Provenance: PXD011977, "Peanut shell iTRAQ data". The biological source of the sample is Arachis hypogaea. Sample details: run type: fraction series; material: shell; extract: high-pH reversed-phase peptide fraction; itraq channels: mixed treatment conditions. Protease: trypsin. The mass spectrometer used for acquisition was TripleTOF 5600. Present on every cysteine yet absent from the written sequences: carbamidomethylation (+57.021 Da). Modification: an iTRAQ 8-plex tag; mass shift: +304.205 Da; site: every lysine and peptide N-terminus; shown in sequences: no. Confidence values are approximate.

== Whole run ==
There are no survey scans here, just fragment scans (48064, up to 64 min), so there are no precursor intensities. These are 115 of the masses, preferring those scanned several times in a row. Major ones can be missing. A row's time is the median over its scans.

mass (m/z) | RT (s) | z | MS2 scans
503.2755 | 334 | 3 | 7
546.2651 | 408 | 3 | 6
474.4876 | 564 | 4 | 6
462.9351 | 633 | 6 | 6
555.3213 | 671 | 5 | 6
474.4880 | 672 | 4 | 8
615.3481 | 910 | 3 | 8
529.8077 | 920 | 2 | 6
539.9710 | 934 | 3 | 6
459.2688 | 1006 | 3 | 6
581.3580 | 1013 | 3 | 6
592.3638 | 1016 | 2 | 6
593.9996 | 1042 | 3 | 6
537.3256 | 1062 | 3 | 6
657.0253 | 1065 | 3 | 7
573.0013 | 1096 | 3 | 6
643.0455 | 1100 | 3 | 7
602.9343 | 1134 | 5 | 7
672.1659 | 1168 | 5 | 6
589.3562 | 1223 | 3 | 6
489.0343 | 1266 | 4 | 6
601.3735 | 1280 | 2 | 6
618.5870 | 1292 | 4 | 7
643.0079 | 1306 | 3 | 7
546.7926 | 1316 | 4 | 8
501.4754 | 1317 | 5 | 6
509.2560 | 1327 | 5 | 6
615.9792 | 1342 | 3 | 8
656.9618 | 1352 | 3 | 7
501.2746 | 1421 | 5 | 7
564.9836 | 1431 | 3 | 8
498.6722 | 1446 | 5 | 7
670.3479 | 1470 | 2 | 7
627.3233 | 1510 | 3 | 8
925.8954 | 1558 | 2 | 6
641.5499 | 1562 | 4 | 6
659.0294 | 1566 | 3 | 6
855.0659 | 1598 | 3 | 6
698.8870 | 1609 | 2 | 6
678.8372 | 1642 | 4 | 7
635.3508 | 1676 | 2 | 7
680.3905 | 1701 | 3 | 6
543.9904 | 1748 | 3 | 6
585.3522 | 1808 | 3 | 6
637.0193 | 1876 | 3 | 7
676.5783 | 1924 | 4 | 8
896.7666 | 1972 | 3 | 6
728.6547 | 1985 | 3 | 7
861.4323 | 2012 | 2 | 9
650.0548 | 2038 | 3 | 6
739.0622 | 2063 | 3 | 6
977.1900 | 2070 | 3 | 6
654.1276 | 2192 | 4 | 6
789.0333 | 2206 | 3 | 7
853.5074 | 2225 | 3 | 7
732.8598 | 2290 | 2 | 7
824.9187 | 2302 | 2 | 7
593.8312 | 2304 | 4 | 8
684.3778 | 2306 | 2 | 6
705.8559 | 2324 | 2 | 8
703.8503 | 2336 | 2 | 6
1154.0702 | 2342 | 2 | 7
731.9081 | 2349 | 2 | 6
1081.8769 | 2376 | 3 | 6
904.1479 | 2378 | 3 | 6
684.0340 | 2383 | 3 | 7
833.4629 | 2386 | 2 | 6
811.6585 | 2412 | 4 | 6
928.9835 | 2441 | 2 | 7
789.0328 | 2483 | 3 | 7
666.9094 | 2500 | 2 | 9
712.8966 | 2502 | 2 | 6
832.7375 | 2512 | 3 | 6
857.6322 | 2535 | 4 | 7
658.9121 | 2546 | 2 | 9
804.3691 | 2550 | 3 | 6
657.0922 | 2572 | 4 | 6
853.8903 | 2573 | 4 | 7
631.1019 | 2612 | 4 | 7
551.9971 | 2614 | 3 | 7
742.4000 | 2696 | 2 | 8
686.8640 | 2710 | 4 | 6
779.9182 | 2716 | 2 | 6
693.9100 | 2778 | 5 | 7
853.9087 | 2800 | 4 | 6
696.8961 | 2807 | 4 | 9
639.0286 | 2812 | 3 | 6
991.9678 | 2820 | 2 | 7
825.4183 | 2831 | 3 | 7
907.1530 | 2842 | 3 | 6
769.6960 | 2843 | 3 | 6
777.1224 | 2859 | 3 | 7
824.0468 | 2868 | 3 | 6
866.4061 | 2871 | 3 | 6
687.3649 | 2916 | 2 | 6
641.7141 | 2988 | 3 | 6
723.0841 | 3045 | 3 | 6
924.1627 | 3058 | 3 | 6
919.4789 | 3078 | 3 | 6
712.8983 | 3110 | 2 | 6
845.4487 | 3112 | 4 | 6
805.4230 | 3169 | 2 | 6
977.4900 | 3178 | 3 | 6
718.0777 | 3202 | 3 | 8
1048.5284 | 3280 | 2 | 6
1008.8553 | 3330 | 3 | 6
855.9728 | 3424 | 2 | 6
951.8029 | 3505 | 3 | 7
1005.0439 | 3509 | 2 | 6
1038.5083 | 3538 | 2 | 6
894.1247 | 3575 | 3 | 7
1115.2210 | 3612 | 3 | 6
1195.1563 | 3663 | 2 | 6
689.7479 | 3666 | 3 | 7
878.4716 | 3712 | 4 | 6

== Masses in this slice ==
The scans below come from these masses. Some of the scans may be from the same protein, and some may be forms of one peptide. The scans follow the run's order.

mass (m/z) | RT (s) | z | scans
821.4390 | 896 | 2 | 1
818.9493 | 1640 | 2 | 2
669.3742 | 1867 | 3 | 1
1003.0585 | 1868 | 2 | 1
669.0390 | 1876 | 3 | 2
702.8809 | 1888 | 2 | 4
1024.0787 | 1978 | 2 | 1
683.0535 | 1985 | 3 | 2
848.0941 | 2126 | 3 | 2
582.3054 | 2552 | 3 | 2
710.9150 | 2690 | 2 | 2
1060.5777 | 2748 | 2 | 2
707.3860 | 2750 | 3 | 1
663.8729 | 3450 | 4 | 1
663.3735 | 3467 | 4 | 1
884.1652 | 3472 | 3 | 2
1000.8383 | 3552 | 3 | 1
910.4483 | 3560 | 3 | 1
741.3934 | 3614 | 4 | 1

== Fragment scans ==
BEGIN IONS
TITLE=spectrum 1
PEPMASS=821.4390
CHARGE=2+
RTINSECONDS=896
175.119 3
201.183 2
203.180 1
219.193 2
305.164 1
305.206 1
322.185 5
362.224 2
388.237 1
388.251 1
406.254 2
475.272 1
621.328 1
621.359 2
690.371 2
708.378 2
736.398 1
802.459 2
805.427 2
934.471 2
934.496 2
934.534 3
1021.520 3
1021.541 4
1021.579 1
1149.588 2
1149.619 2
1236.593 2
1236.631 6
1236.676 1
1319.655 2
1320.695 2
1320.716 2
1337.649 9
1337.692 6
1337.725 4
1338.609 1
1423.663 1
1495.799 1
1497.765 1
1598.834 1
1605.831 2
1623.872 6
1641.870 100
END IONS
What each peak is: {"175.119": "y1", "305.164": "y2-NH3", "322.185": "y2", "406.254": "b1", "621.359": "b3", "690.371": "b4-H2O", "708.378": "b4", "736.398": "y6", "805.427": "b5", "934.496": "y8", "1021.541": "y9", "1149.588": "y10", "1236.631": "y11", "1320.695": "b10", "1641.870": "prec"}
Possible identities:
1) TSQSPTATIEFR, 0.99
From: Subtilisin-like protease SBT1.4 (Ahy_B09g095895, A0A444XH30)

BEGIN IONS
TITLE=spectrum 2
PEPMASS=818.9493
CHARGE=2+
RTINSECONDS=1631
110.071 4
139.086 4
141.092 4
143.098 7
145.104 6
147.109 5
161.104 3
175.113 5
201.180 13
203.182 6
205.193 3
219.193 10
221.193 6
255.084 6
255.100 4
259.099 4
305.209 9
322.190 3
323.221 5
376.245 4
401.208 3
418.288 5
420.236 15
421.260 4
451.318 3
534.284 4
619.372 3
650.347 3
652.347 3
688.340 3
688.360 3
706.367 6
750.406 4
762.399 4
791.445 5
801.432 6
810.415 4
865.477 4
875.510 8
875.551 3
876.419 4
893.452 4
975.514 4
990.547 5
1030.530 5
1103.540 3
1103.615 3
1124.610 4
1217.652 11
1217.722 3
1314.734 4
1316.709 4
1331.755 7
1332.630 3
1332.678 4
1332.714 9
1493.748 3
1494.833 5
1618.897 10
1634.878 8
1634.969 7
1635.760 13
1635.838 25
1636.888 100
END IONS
What each peak is: {"322.190": "y2", "420.236": "b1", "421.260": "y3", "534.284": "b2", "619.372": "a3", "762.399": "b4", "875.510": "y7", "876.419": "b5", "975.514": "b6", "990.547": "y8", "1103.615": "y9", "1217.652": "y10"}
Possible identities:
1) DNIDNVQIVFR, 0.99
From: Glucose-6-phosphate 1-dehydrogenase (Ahy_B01g051373, A0A445ALT1)

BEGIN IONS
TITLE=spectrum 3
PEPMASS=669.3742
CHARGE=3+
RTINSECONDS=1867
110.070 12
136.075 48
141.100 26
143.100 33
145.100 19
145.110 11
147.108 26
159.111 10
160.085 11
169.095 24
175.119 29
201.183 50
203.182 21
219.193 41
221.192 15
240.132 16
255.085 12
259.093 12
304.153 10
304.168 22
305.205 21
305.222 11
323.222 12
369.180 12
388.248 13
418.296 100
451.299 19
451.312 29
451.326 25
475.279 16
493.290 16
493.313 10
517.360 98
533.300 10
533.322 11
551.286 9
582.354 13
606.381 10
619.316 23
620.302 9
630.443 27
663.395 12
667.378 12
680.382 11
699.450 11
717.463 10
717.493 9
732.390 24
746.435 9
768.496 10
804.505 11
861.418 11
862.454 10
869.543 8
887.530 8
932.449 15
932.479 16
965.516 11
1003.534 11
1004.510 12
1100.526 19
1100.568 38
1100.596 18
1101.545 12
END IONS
What each peak is: {"175.119": "y1", "369.180": "int. PAAE", "418.296": "b1", "517.360": "b2", "619.316": "y5", "630.443": "b3", "717.493": "b4", "732.390": "y6", "804.505": "b5", "861.418": "y7", "932.479": "y8", "1100.568": "y10"}
Possible identities:
1) LVLSSTPAAELSVEER picked at isotope +1, 0.99
From: 14-3-3 domain-containing protein (Ahy_A08g038522, A0A445BTV1)

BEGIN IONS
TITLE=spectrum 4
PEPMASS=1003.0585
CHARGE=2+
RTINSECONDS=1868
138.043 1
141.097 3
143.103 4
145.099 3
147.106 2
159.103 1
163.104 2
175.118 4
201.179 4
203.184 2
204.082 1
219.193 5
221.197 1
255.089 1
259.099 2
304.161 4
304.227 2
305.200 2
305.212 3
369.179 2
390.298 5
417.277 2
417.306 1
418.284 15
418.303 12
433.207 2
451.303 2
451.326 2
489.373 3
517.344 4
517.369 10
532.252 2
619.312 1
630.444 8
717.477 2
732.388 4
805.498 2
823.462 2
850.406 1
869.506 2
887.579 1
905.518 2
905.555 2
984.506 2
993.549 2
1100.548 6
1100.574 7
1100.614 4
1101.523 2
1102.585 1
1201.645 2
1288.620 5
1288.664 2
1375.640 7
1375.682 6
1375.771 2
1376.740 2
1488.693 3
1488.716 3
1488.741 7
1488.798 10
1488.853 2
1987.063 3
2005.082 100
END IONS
What each peak is: {"175.118": "y1", "304.161": "y2", "305.212": "cleaved tag", "369.179": "int. PAAE", "390.298": "a1", "418.303": "b1", "433.207": "y3", "489.373": "a2", "517.369": "b2", "619.312": "y5", "630.444": "b3", "717.477": "b4", "732.388": "y6", "905.555": "b6", "1100.548": "y10", "1288.620": "y12", "1375.682": "y13", "1488.741": "y14"}
Possible identities:
1) LVLSSTPAAELSVEER, 0.99
From: 14-3-3 domain-containing protein (Ahy_A08g038522, A0A445BTV1)

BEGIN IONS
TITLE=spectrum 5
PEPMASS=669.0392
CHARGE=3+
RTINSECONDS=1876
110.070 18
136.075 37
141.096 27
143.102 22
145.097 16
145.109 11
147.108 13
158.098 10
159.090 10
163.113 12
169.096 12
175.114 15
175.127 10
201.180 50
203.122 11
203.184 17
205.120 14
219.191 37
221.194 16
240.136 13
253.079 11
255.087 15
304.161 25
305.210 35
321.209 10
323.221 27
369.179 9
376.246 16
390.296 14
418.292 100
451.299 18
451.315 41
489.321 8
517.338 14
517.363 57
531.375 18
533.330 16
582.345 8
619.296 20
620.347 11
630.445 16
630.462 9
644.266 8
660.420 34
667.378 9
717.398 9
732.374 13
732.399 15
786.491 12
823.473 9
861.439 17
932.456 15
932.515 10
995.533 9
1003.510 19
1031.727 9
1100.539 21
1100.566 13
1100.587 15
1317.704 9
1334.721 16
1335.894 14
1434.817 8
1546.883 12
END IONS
The same neutral mass as scan 4, in a different charge state and at about the same time. The peaks in common include scan 4's b1, b2, b3, y2, y6 and y10.
What each peak is: {"240.136": "int. PAA", "304.161": "y2", "305.210": "cleaved tag", "369.179": "int. PAAE", "390.296": "a1", "418.292": "b1", "517.363": "b2", "619.296": "y5", "630.445": "b3", "732.399": "y6", "786.491": "b5-H2O", "861.439": "y7", "932.456": "y8", "1003.510": "y9", "1100.566": "y10"}
Possible identities:
1) LVLSSTPAAELSVEER, 0.99
From: 14-3-3 domain-containing protein (Ahy_A08g038522, A0A445BTV1)

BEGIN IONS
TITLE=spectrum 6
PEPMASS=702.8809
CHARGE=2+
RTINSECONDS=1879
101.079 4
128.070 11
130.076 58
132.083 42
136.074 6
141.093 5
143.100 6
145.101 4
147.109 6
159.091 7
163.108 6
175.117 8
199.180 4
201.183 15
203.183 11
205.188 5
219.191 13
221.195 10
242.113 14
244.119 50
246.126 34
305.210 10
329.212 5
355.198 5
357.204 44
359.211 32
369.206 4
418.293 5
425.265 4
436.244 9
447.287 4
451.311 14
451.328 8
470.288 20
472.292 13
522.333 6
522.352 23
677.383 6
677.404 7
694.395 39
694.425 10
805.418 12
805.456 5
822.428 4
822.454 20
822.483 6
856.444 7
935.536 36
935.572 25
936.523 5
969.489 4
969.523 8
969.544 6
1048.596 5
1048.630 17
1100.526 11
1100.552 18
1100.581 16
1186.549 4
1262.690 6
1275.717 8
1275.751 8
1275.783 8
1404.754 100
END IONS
What each peak is: {"136.074": "imm. Y", "175.117": "y1", "305.210": "cleaved tag", "677.404": "b3", "822.454": "b4-H2O", "856.444": "y6", "935.536": "b5-H2O", "936.523": "b5-NH3", "969.523": "y7", "1404.754": "prec"}
Possible identities:
1) MLQYINYR, 0.90
From: Small nuclear ribonucleoprotein-associated protein (Ahy_A07g031363, A0A445C3L8)

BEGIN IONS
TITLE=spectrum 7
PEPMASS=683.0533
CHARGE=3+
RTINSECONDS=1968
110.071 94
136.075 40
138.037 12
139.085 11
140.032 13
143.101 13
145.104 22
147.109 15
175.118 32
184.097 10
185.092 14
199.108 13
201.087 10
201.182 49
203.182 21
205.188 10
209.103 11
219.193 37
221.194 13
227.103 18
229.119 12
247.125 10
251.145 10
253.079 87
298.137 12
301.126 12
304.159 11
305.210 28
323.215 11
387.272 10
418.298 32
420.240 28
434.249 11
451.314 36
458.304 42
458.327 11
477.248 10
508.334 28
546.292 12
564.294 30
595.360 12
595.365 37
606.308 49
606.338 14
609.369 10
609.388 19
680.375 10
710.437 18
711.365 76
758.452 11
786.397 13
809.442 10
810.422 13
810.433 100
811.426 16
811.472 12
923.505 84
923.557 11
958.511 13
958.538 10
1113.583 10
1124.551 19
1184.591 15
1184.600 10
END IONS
What each peak is: {"305.210": "cleaved tag", "420.240": "b1", "451.314": "y1", "508.334": "y2", "546.292": "b3-H2O", "564.294": "b3", "609.388": "y3", "710.437": "y4", "711.365": "b4", "810.433": "b5", "811.472": "y5", "923.505": "b6"}
Possible identities:
1) DGSFVLIAETTTGK, 0.99
From: Strictosidine synthase conserved region domain-containing protein (Ahy_B06g080343, A0A444YHW0)
Another precursor seems to contribute: LM[Oxidation]DIDSEHLGIPEAEYHAIVR, charge 4, m/z 682.85; its peaks: y1 175.118, y3 387.272, y5 595.365, y8 958.511, b7 1124.551, y10 1184.600

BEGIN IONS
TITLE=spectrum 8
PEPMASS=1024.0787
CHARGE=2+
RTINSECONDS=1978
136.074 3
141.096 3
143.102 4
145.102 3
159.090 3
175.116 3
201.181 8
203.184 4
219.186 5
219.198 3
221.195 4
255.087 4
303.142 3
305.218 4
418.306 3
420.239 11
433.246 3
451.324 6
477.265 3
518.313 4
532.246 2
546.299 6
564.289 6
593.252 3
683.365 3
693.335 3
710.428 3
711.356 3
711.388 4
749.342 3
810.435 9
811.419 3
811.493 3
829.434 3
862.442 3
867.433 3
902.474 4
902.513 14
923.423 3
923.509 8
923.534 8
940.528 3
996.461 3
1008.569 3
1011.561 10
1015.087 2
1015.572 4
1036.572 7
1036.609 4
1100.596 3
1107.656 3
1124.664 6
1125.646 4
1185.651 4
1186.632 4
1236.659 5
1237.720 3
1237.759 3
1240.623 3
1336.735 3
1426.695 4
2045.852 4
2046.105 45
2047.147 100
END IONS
Same neutral mass as scan 7, in a different charge state and at about the same time. Recurring here: that scan's b1, b3, b4, b5, b6, y1 and y4.
What each peak is: {"420.239": "b1", "451.324": "y1", "477.265": "b2", "564.289": "b3", "683.365": "a4", "710.428": "y4", "711.356": "b4", "810.435": "b5", "811.493": "y5", "923.509": "b6", "940.528": "y6", "1011.561": "y7", "1015.087": "prec-H2O^2", "1015.572": "prec-NH3^2", "1036.609": "b7", "1107.656": "b8", "1124.664": "y8", "1236.659": "b9", "1237.720": "y9", "2047.147": "prec"}
Possible identities:
1) DGSFVLIAETTTGK, 0.99
From: Strictosidine synthase conserved region domain-containing protein (Ahy_B06g080343, A0A444YHW0)

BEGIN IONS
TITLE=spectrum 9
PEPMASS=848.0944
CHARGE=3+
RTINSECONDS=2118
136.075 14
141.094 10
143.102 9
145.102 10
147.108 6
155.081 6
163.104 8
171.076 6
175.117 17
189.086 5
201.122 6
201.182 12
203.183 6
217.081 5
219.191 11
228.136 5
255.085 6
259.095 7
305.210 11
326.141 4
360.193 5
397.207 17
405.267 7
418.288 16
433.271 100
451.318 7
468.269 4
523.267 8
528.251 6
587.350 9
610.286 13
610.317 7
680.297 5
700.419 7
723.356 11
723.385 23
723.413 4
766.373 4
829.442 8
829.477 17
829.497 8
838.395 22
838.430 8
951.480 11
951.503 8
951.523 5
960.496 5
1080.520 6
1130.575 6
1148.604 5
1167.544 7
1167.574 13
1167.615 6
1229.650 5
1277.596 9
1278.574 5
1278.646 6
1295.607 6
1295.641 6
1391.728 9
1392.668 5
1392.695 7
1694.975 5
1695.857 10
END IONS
What each peak is: {"136.075": "imm. Y", "155.081": "int. PG", "171.076": "int. ST-H2O", "175.117": "y1", "189.086": "int. ST", "201.122": "int. TV", "217.081": "int. SE", "305.210": "cleaved tag", "360.193": "y3", "397.207": "int. PGLE", "405.267": "a1", "433.271": "b1", "523.267": "y4", "587.350": "b3", "610.286": "y5", "700.419": "b4", "723.385": "y6", "829.477": "b5", "838.395": "y7", "951.480": "y8", "960.496": "b6", "1080.520": "y9", "1130.575": "b8-H2O", "1148.604": "b8", "1167.574": "y10", "1229.650": "b9-H2O", "1277.596": "y11-H2O", "1278.574": "y11-NH3", "1295.607": "y11"}
Possible identities:
1) QPGLEMSTVQSELDLSYGQR, 0.99
From: Glucose-6-phosphate 1-dehydrogenase (Ahy_B01g051373, A0A445ALT1)

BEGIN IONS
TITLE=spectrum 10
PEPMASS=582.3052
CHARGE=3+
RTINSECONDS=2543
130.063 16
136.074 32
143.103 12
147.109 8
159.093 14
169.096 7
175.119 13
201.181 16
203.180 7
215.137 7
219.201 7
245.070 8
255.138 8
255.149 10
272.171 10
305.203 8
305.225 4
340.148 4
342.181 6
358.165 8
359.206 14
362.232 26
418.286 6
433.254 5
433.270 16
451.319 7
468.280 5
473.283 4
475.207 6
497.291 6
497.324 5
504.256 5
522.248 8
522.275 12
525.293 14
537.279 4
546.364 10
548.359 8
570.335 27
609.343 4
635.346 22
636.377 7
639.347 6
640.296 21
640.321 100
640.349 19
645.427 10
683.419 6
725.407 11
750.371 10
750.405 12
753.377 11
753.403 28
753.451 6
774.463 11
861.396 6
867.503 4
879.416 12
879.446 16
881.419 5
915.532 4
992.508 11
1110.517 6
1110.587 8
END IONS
What each peak is: {"136.074": "imm. Y", "175.119": "y1", "255.149": "y2-NH3", "272.171": "y2", "342.181": "y3-NH3", "359.206": "y3", "362.232": "b1", "497.291": "a2", "504.256": "y4-H2O", "522.275": "y4", "525.293": "b2", "635.346": "y5", "640.321": "b3", "725.407": "a4", "750.371": "y6", "753.403": "b4", "861.396": "y7-H2O", "879.416": "y7", "992.508": "y8"}
Possible identities:
1) GYDIIEDLYSPR, 0.99
From: Importin N-terminal domain-containing protein (Ahy_A04g017260, A0A445DAJ0)

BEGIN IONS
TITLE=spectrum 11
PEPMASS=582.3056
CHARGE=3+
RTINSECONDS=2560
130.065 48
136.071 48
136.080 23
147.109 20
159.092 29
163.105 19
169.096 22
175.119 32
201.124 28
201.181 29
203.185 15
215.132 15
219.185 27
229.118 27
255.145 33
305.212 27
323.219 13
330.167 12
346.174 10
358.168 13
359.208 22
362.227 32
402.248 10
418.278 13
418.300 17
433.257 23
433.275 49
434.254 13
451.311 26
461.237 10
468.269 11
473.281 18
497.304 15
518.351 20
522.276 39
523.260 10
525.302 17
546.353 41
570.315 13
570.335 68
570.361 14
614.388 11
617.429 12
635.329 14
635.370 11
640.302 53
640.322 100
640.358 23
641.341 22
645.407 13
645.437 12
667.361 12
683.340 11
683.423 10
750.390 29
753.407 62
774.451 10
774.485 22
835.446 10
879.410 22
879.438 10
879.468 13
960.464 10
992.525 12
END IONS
The same precursor as scan 10 and at about the same time. The peaks in common include that scan's b2, b3, b4, y1, y3, y4 and y7.
What each peak is: {"175.119": "y1", "255.145": "y2-NH3", "305.212": "cleaved tag", "359.208": "y3", "497.304": "a2", "522.276": "y4", "525.302": "b2", "640.322": "b3", "683.340": "y11-H2O^2", "750.390": "y6", "753.407": "b4", "879.410": "y7"}
Possible identities:
1) GYDIIEDLYSPR, 0.99
From: Importin N-terminal domain-containing protein (Ahy_A04g017260, A0A445DAJ0)

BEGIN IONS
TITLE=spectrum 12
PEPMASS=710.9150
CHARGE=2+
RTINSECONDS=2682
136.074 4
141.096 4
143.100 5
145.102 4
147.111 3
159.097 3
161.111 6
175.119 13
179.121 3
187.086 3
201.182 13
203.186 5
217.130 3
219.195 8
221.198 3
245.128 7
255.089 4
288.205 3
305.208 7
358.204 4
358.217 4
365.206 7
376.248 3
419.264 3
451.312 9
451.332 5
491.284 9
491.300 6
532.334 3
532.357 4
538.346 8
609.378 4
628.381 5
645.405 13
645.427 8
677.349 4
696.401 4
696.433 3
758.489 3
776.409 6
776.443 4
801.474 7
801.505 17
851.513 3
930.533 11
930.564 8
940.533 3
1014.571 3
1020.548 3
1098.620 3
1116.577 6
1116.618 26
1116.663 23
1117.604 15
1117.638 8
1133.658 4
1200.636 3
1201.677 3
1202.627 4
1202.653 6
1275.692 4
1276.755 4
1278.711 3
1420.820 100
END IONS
What each peak is: {"175.119": "y1", "288.205": "y2", "491.284": "b1", "628.381": "y5-NH3", "645.405": "y5", "677.349": "b3", "801.505": "y7", "930.533": "y8", "1020.548": "b6", "1420.820": "prec"}
Possible identities:
1) WEGVPFILR, 0.99
From: a variant or close relative of Glucose-6-phosphate 1-dehydrogenase (Ahy_B01g051373, A0A445ALT1)

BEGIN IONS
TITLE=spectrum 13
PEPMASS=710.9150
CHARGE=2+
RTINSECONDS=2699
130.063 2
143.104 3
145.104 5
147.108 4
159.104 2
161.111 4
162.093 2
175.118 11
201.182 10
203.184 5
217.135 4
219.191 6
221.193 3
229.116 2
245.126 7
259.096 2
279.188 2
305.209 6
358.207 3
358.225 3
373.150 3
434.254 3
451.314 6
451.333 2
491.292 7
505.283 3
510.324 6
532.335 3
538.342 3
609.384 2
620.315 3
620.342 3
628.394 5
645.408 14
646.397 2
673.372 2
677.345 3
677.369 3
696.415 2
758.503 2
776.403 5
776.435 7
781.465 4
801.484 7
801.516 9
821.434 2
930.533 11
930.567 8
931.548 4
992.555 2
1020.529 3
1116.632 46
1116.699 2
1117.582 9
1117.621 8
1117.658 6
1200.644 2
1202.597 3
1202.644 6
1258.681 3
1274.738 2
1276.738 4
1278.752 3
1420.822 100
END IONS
Same precursor as scan 12 and at about the same time. The peaks in common include scan 12's b1, b3, b6, y1, y5 and y8.
What each peak is: {"175.118": "y1", "305.209": "cleaved tag", "491.292": "b1", "620.342": "b2", "628.394": "y5-NH3", "645.408": "y5", "677.345": "b3", "776.435": "b4", "801.484": "y7", "930.533": "y8", "1020.529": "b6", "1420.822": "prec"}
Possible identities:
1) WEGVPFILR, 0.98
From: a variant or close relative of Glucose-6-phosphate 1-dehydrogenase (Ahy_B01g051373, A0A445ALT1)

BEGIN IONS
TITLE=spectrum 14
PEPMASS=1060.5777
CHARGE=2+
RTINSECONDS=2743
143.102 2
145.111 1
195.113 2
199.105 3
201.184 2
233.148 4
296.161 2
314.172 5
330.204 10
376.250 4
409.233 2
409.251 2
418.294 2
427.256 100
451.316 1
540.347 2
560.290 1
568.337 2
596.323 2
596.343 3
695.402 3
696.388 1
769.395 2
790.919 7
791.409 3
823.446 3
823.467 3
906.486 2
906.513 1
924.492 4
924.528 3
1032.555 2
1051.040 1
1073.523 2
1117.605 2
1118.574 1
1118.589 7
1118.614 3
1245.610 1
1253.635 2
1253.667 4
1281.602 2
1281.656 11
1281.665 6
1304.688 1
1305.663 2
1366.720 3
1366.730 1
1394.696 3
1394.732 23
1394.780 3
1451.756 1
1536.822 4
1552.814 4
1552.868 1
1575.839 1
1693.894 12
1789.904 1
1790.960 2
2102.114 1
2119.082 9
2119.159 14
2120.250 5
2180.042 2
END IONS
What each peak is: {"195.113": "int. PP", "233.148": "y2", "296.161": "int. PPT", "330.204": "y3", "376.250": "b1", "409.251": "y4-H2O", "427.256": "y4", "540.347": "y5", "568.337": "a3", "596.343": "b3", "695.402": "b4", "790.919": "b11^2", "823.467": "b5", "906.486": "b6-H2O", "924.492": "b6", "1118.589": "b8", "1253.667": "a9", "1281.656": "b9", "1394.732": "b10", "1693.894": "b12", "1790.960": "b13"}
Possible identities:
1) AGYVQTHGYIWIPPTL, 0.99
From: Glucose-6-phosphate 1-dehydrogenase (Ahy_B01g051373, A0A445ALT1)

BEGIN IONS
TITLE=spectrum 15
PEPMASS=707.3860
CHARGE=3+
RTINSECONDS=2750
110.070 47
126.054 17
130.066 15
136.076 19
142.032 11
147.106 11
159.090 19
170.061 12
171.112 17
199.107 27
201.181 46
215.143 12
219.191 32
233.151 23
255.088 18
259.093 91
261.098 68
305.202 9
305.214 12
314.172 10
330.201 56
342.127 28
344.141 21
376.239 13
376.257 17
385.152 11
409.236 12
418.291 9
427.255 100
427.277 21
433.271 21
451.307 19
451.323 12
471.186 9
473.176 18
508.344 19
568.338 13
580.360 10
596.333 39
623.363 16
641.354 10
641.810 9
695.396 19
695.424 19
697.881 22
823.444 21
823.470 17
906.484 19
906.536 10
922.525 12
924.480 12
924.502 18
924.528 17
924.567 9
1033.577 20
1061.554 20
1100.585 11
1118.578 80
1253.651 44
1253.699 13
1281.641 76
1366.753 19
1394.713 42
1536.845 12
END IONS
Same neutral mass as scan 14, at another charge and at about the same time. Recurring here: that scan's b5, b6, b8, b9, b10, y2, y3 and y4.
What each peak is: {"110.070": "imm. H", "136.076": "imm. Y", "159.090": "imm. W", "171.112": "int. PT-CO", "199.107": "int. PT", "215.143": "y2-H2O", "233.151": "y2", "305.214": "cleaved tag", "330.201": "y3", "409.236": "y4-H2O", "427.255": "y4", "433.271": "b2", "568.338": "a3", "596.333": "b3", "695.396": "b4", "697.881": "b10^2", "823.470": "b5", "906.484": "b6-H2O", "924.502": "b6", "1061.554": "b7", "1100.585": "b8-H2O", "1118.578": "b8", "1253.651": "a9", "1281.641": "b9", "1394.713": "b10"}
Possible identities:
1) AGYVQTHGYIWIPPTL, 0.99
From: Glucose-6-phosphate 1-dehydrogenase (Ahy_B01g051373, A0A445ALT1)

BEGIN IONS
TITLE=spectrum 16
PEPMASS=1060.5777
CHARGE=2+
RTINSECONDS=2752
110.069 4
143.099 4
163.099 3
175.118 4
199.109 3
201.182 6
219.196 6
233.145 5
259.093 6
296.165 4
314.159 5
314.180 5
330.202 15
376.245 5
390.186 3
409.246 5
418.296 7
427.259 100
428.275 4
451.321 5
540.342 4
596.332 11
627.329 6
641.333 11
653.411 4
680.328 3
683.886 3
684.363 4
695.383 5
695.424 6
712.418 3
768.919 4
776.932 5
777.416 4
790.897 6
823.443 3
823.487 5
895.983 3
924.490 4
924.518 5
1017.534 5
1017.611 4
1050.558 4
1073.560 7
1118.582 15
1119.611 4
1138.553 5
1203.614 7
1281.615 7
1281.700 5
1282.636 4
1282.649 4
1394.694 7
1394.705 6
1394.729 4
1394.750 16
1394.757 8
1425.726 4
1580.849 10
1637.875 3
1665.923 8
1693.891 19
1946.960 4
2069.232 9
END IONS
The same precursor as scan 14 and at about the same time. Shared peaks include that scan's b3, b8, b10, b12, y2, y3, y4 and y5.
What each peak is: {"110.069": "imm. H", "233.145": "y2", "330.202": "y3", "376.245": "b1", "409.246": "y4-H2O", "427.259": "y4", "540.342": "y5", "596.332": "b3", "641.333": "b9^2", "790.897": "b11^2", "823.443": "b5", "895.983": "b13^2", "924.518": "b6", "1118.582": "b8", "1394.729": "b10", "1425.726": "y12", "1693.891": "b12"}
Possible identities:
1) AGYVQTHGYIWIPPTL, 0.99
From: Glucose-6-phosphate 1-dehydrogenase (Ahy_B01g051373, A0A445ALT1)

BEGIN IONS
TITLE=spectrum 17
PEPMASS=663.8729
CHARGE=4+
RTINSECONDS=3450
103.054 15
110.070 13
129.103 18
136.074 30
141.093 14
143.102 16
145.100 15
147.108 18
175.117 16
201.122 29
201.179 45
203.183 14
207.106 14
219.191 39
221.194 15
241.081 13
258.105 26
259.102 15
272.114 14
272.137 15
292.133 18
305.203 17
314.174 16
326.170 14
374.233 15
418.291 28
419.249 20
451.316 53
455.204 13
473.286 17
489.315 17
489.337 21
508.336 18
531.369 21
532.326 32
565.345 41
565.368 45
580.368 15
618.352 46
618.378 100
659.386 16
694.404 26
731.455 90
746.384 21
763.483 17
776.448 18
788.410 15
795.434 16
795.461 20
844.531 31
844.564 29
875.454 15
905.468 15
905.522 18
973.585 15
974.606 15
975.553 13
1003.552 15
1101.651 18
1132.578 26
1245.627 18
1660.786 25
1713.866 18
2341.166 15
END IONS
What each peak is: {"418.291": "b1", "451.316": "y1", "489.337": "b2", "508.336": "y2", "565.368": "y3", "618.378": "b3", "694.404": "y4", "731.455": "b4", "795.461": "y5", "844.531": "b5", "973.585": "b6", "1101.651": "b7"}
Possible identities:
1) LAELLEQEGVDIIQTEGGK picked at isotope +2, 0.90
From: Uncharacterized protein ycf23 (Ahy_B03g062081, A0A444ZT98)

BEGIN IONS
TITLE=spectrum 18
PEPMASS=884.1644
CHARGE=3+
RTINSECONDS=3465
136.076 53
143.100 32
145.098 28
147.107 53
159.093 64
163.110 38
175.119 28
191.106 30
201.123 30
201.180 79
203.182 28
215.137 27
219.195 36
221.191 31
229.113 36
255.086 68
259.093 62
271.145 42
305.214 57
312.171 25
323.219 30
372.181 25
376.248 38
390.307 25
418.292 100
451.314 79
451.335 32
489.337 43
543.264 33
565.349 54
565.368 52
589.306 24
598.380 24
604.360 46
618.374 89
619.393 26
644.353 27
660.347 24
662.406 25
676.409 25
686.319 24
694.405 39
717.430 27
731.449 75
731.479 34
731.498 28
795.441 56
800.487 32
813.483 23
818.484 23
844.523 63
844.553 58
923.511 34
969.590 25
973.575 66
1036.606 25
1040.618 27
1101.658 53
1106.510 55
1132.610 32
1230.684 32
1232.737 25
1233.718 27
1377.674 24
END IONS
What each peak is: {"305.214": "cleaved tag", "390.307": "a1", "418.292": "b1", "451.314": "y1", "489.337": "b2", "565.368": "y3", "618.374": "b3", "694.405": "y4", "731.449": "b4", "795.441": "y5", "844.553": "b5", "923.511": "y6", "973.575": "b6", "1036.606": "y7", "1101.658": "b7", "1230.684": "b8"}
Possible identities:
1) LAELLEQEGVDIIQTEGGK, 0.99
From: Uncharacterized protein ycf23 (Ahy_B03g062081, A0A444ZT98)

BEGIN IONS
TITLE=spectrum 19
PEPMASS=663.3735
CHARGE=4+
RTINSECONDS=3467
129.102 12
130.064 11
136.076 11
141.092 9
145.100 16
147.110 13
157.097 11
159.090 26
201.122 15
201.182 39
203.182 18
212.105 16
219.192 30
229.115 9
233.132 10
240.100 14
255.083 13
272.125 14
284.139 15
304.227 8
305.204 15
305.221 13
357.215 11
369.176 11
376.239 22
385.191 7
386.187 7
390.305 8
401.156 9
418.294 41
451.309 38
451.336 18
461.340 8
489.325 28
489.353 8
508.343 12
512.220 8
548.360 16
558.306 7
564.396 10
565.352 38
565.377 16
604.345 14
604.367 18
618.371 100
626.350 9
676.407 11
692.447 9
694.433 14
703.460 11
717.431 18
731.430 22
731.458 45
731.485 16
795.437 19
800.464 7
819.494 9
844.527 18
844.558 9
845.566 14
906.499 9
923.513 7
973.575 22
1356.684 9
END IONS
Same neutral mass as scan 18, in a different charge state and at about the same time. Shared peaks include that scan's b2, b3, b4, b5, b6, y1, y5 and y6.
What each peak is: {"390.305": "a1", "418.294": "b1", "451.309": "y1", "461.340": "a2", "489.325": "b2", "508.343": "y2", "565.352": "y3", "618.371": "b3", "703.460": "a4", "731.458": "b4", "795.437": "y5", "844.558": "b5", "906.499": "y6-NH3", "923.513": "y6", "973.575": "b6"}
Possible identities:
1) LAELLEQEGVDIIQTEGGK, 0.99
From: Uncharacterized protein ycf23 (Ahy_B03g062081, A0A444ZT98)

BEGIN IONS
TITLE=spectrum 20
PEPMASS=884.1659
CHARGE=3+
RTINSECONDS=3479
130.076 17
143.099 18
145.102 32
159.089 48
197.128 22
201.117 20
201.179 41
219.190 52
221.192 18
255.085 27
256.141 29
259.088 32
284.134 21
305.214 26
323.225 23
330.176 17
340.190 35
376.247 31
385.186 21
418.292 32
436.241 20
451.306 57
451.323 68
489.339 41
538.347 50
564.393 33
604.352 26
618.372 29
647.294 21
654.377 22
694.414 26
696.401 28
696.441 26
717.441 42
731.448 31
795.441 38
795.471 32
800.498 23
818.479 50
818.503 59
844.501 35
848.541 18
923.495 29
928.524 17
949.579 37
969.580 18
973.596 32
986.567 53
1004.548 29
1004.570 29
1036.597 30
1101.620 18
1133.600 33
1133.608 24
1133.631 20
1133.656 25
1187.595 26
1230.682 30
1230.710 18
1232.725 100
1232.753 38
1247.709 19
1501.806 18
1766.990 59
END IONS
Same precursor as scan 18 and at about the same time. Shared peaks include that scan's b4, b6, b8, y1, y4, y5, y6 and y7.
What each peak is: {"305.214": "cleaved tag", "418.292": "b1", "451.323": "y1", "489.339": "b2", "618.372": "b3", "694.414": "y4", "731.448": "b4", "795.441": "y5", "923.495": "y6", "973.596": "b6", "1036.597": "y7", "1230.682": "b8", "1501.806": "b11"}
Possible identities:
1) LAELLEQEGVDIIQTEGGK, 0.98
From: Uncharacterized protein ycf23 (Ahy_B03g062081, A0A444ZT98)
Another precursor seems to contribute: AIDLTWELTAPWTGVQIK, charge 3, m/z 884.17; its peaks: b4 717.441, b6 1004.570, b7 1133.608, y8 1232.725

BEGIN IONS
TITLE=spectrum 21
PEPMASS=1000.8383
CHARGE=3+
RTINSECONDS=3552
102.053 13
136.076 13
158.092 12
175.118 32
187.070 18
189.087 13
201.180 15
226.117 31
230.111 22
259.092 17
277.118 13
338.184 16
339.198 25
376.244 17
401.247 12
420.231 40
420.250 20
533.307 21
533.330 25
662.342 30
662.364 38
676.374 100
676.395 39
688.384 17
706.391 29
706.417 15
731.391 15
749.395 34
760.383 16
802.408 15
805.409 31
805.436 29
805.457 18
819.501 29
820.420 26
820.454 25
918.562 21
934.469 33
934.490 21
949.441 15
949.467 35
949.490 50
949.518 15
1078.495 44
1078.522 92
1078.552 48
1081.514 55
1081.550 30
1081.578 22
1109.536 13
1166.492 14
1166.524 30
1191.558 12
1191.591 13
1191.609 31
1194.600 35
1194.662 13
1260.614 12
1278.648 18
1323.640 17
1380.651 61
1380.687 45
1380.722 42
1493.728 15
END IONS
What each peak is: {"136.076": "imm. Y", "158.092": "y1-NH3", "175.118": "y1", "187.070": "int. GE", "189.087": "int. ST", "226.117": "int. PQ", "230.111": "int. TQ", "259.092": "int. EE", "277.118": "int. FE", "338.184": "y2", "533.330": "b2", "662.342": "y10^2", "662.364": "b3", "676.374": "y5", "731.391": "b4-H2O", "749.395": "b4", "802.408": "y13-H2O^2", "805.409": "y6", "820.420": "b5", "934.469": "y7", "949.467": "b6", "1078.522": "b7", "1081.514": "y8", "1191.609": "b8", "1194.600": "y9", "1260.614": "b9-H2O", "1278.648": "b9", "1323.640": "y10", "1380.687": "y11"}
Possible identities:
1) DLESAEELSTQIGELFEEPQIYR, 0.99
From: Glucose-6-phosphate 1-dehydrogenase (Ahy_B01g051373, A0A445ALT1)

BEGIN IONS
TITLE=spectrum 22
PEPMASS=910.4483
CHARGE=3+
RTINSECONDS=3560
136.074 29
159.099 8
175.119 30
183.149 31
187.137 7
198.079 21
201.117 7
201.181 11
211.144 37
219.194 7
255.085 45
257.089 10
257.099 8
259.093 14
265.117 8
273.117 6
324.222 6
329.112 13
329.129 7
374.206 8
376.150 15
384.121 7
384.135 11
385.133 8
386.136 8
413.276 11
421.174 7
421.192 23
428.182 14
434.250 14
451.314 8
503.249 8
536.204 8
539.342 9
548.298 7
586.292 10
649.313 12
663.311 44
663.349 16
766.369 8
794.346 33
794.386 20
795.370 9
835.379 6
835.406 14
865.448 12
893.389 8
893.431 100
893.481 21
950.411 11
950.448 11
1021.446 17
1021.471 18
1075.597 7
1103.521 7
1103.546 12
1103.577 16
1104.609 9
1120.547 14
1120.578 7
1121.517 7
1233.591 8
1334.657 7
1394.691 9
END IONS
What each peak is: {"136.074": "imm. Y", "175.119": "y1", "273.117": "y2-NH3", "374.206": "int. PLY", "421.192": "y3", "434.250": "b1", "503.249": "int. PLYE", "536.204": "y4", "548.298": "b2", "835.406": "y7", "893.431": "b5", "950.411": "y8", "1021.471": "y9", "1103.521": "y10-NH3", "1103.577": "b7", "1120.547": "y10", "1233.591": "y11", "1334.657": "y12"}
Possible identities:
1) ENDMVPLYETLVADSVLDMDR, 0.99
From: 26S proteasome regulatory subunit RPN7 (Ahy_B01g054157, A0A445ATF2)

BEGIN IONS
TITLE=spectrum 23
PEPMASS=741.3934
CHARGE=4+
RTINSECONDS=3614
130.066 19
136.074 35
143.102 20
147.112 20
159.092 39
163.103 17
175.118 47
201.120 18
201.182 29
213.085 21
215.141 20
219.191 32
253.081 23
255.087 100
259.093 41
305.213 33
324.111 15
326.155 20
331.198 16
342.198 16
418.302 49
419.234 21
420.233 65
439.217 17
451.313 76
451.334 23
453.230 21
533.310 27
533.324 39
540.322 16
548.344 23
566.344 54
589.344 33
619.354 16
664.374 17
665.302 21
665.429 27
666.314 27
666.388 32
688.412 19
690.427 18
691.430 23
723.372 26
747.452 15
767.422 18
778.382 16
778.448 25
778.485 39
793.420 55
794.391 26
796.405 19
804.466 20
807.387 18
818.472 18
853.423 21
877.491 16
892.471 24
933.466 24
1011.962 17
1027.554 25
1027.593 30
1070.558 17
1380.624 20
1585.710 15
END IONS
What each peak is: {"305.213": "cleaved tag", "418.302": "b1", "451.313": "y1", "548.344": "y2-H2O", "566.344": "y2", "664.374": "b3", "778.485": "y4", "793.420": "b4", "892.471": "b5", "1380.624": "b9"}
Possible identities:
1) LMDEVEN[Deamidated]EDLVFTLETIVDK picked at isotope +1, 0.60
2) LMDEVENEDLVFTLETIVDK picked at isotope +2, 0.25
3) other, 0.15
Deamidation and a 13C precursor both add about 1 Da.
From: Importin N-terminal domain-containing protein (Ahy_A04g017260, A0A445DAJ0)

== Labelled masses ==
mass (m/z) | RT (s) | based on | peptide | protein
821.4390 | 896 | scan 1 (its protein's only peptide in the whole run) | TSQSPTATIEFR | Subtilisin-like protease SBT1.4 (A0A444XH30) (rests on one peptide)
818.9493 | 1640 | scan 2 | DNIDNVQIVFR | Glucose-6-phosphate 1-dehydrogenase (A0A445ALT1)
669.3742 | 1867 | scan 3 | LVLSSTPAAELSVEER picked at isotope +1 | 14-3-3 domain-containing protein (A0A445BTV1)
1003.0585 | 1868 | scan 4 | LVLSSTPAAELSVEER | 14-3-3 domain-containing protein (A0A445BTV1)
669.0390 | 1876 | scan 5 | LVLSSTPAAELSVEER | 14-3-3 domain-containing protein (A0A445BTV1)
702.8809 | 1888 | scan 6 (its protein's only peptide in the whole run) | MLQYINYR | Small nuclear ribonucleoprotein-associated protein (A0A445C3L8) (rests on one peptide)
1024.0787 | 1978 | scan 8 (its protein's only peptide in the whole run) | DGSFVLIAETTTGK | Strictosidine synthase conserved region domain-containing protein (A0A444YHW0) (rests on one peptide)
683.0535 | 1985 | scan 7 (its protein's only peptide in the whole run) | DGSFVLIAETTTGK | Strictosidine synthase conserved region domain-containing protein (A0A444YHW0) (rests on one peptide)
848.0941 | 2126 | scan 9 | QPGLEMSTVQSELDLSYGQR | Glucose-6-phosphate 1-dehydrogenase (A0A445ALT1)
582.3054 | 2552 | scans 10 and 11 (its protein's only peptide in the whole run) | GYDIIEDLYSPR | Importin N-terminal domain-containing protein (A0A445DAJ0) (rests on one peptide)
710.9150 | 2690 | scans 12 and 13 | WEGVPFILR | a variant or close relative of Glucose-6-phosphate 1-dehydrogenase (A0A445ALT1)
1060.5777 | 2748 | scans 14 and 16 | AGYVQTHGYIWIPPTL | Glucose-6-phosphate 1-dehydrogenase (A0A445ALT1)
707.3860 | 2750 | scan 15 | AGYVQTHGYIWIPPTL | Glucose-6-phosphate 1-dehydrogenase (A0A445ALT1)
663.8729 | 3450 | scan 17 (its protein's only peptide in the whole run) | LAELLEQEGVDIIQTEGGK picked at isotope +2 | Uncharacterized protein ycf23 (A0A444ZT98) (rests on one peptide)
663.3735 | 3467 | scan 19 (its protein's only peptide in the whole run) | LAELLEQEGVDIIQTEGGK | Uncharacterized protein ycf23 (A0A444ZT98) (rests on one peptide)
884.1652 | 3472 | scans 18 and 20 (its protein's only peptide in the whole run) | LAELLEQEGVDIIQTEGGK | Uncharacterized protein ycf23 (A0A444ZT98) (rests on one peptide)
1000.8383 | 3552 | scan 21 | DLESAEELSTQIGELFEEPQIYR | Glucose-6-phosphate 1-dehydrogenase (A0A445ALT1)
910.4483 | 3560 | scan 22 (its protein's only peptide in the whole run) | ENDMVPLYETLVADSVLDMDR | 26S proteasome regulatory subunit RPN7 (A0A445ATF2) (rests on one peptide)
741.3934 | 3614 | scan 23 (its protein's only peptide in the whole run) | LMDEVEN[Deamidated]EDLVFTLETIVDK picked at isotope +1 (uncertain) | Importin N-terminal domain-containing protein (A0A445DAJ0) (rests on one peptide)

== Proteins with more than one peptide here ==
- Scans 2, 9, 12, 13, 14, 15, 16 and 21: 5 peptides of Glucose-6-phosphate 1-dehydrogenase (Ahy_B01g051373, A0A445ALT1) or of its close relatives.
- Scans 10, 11 and 23: 2 peptides of Importin N-terminal domain-containing protein (Ahy_A04g017260, A0A445DAJ0). These scans cover residues 376-387 and 551-570 of its 1033 residues.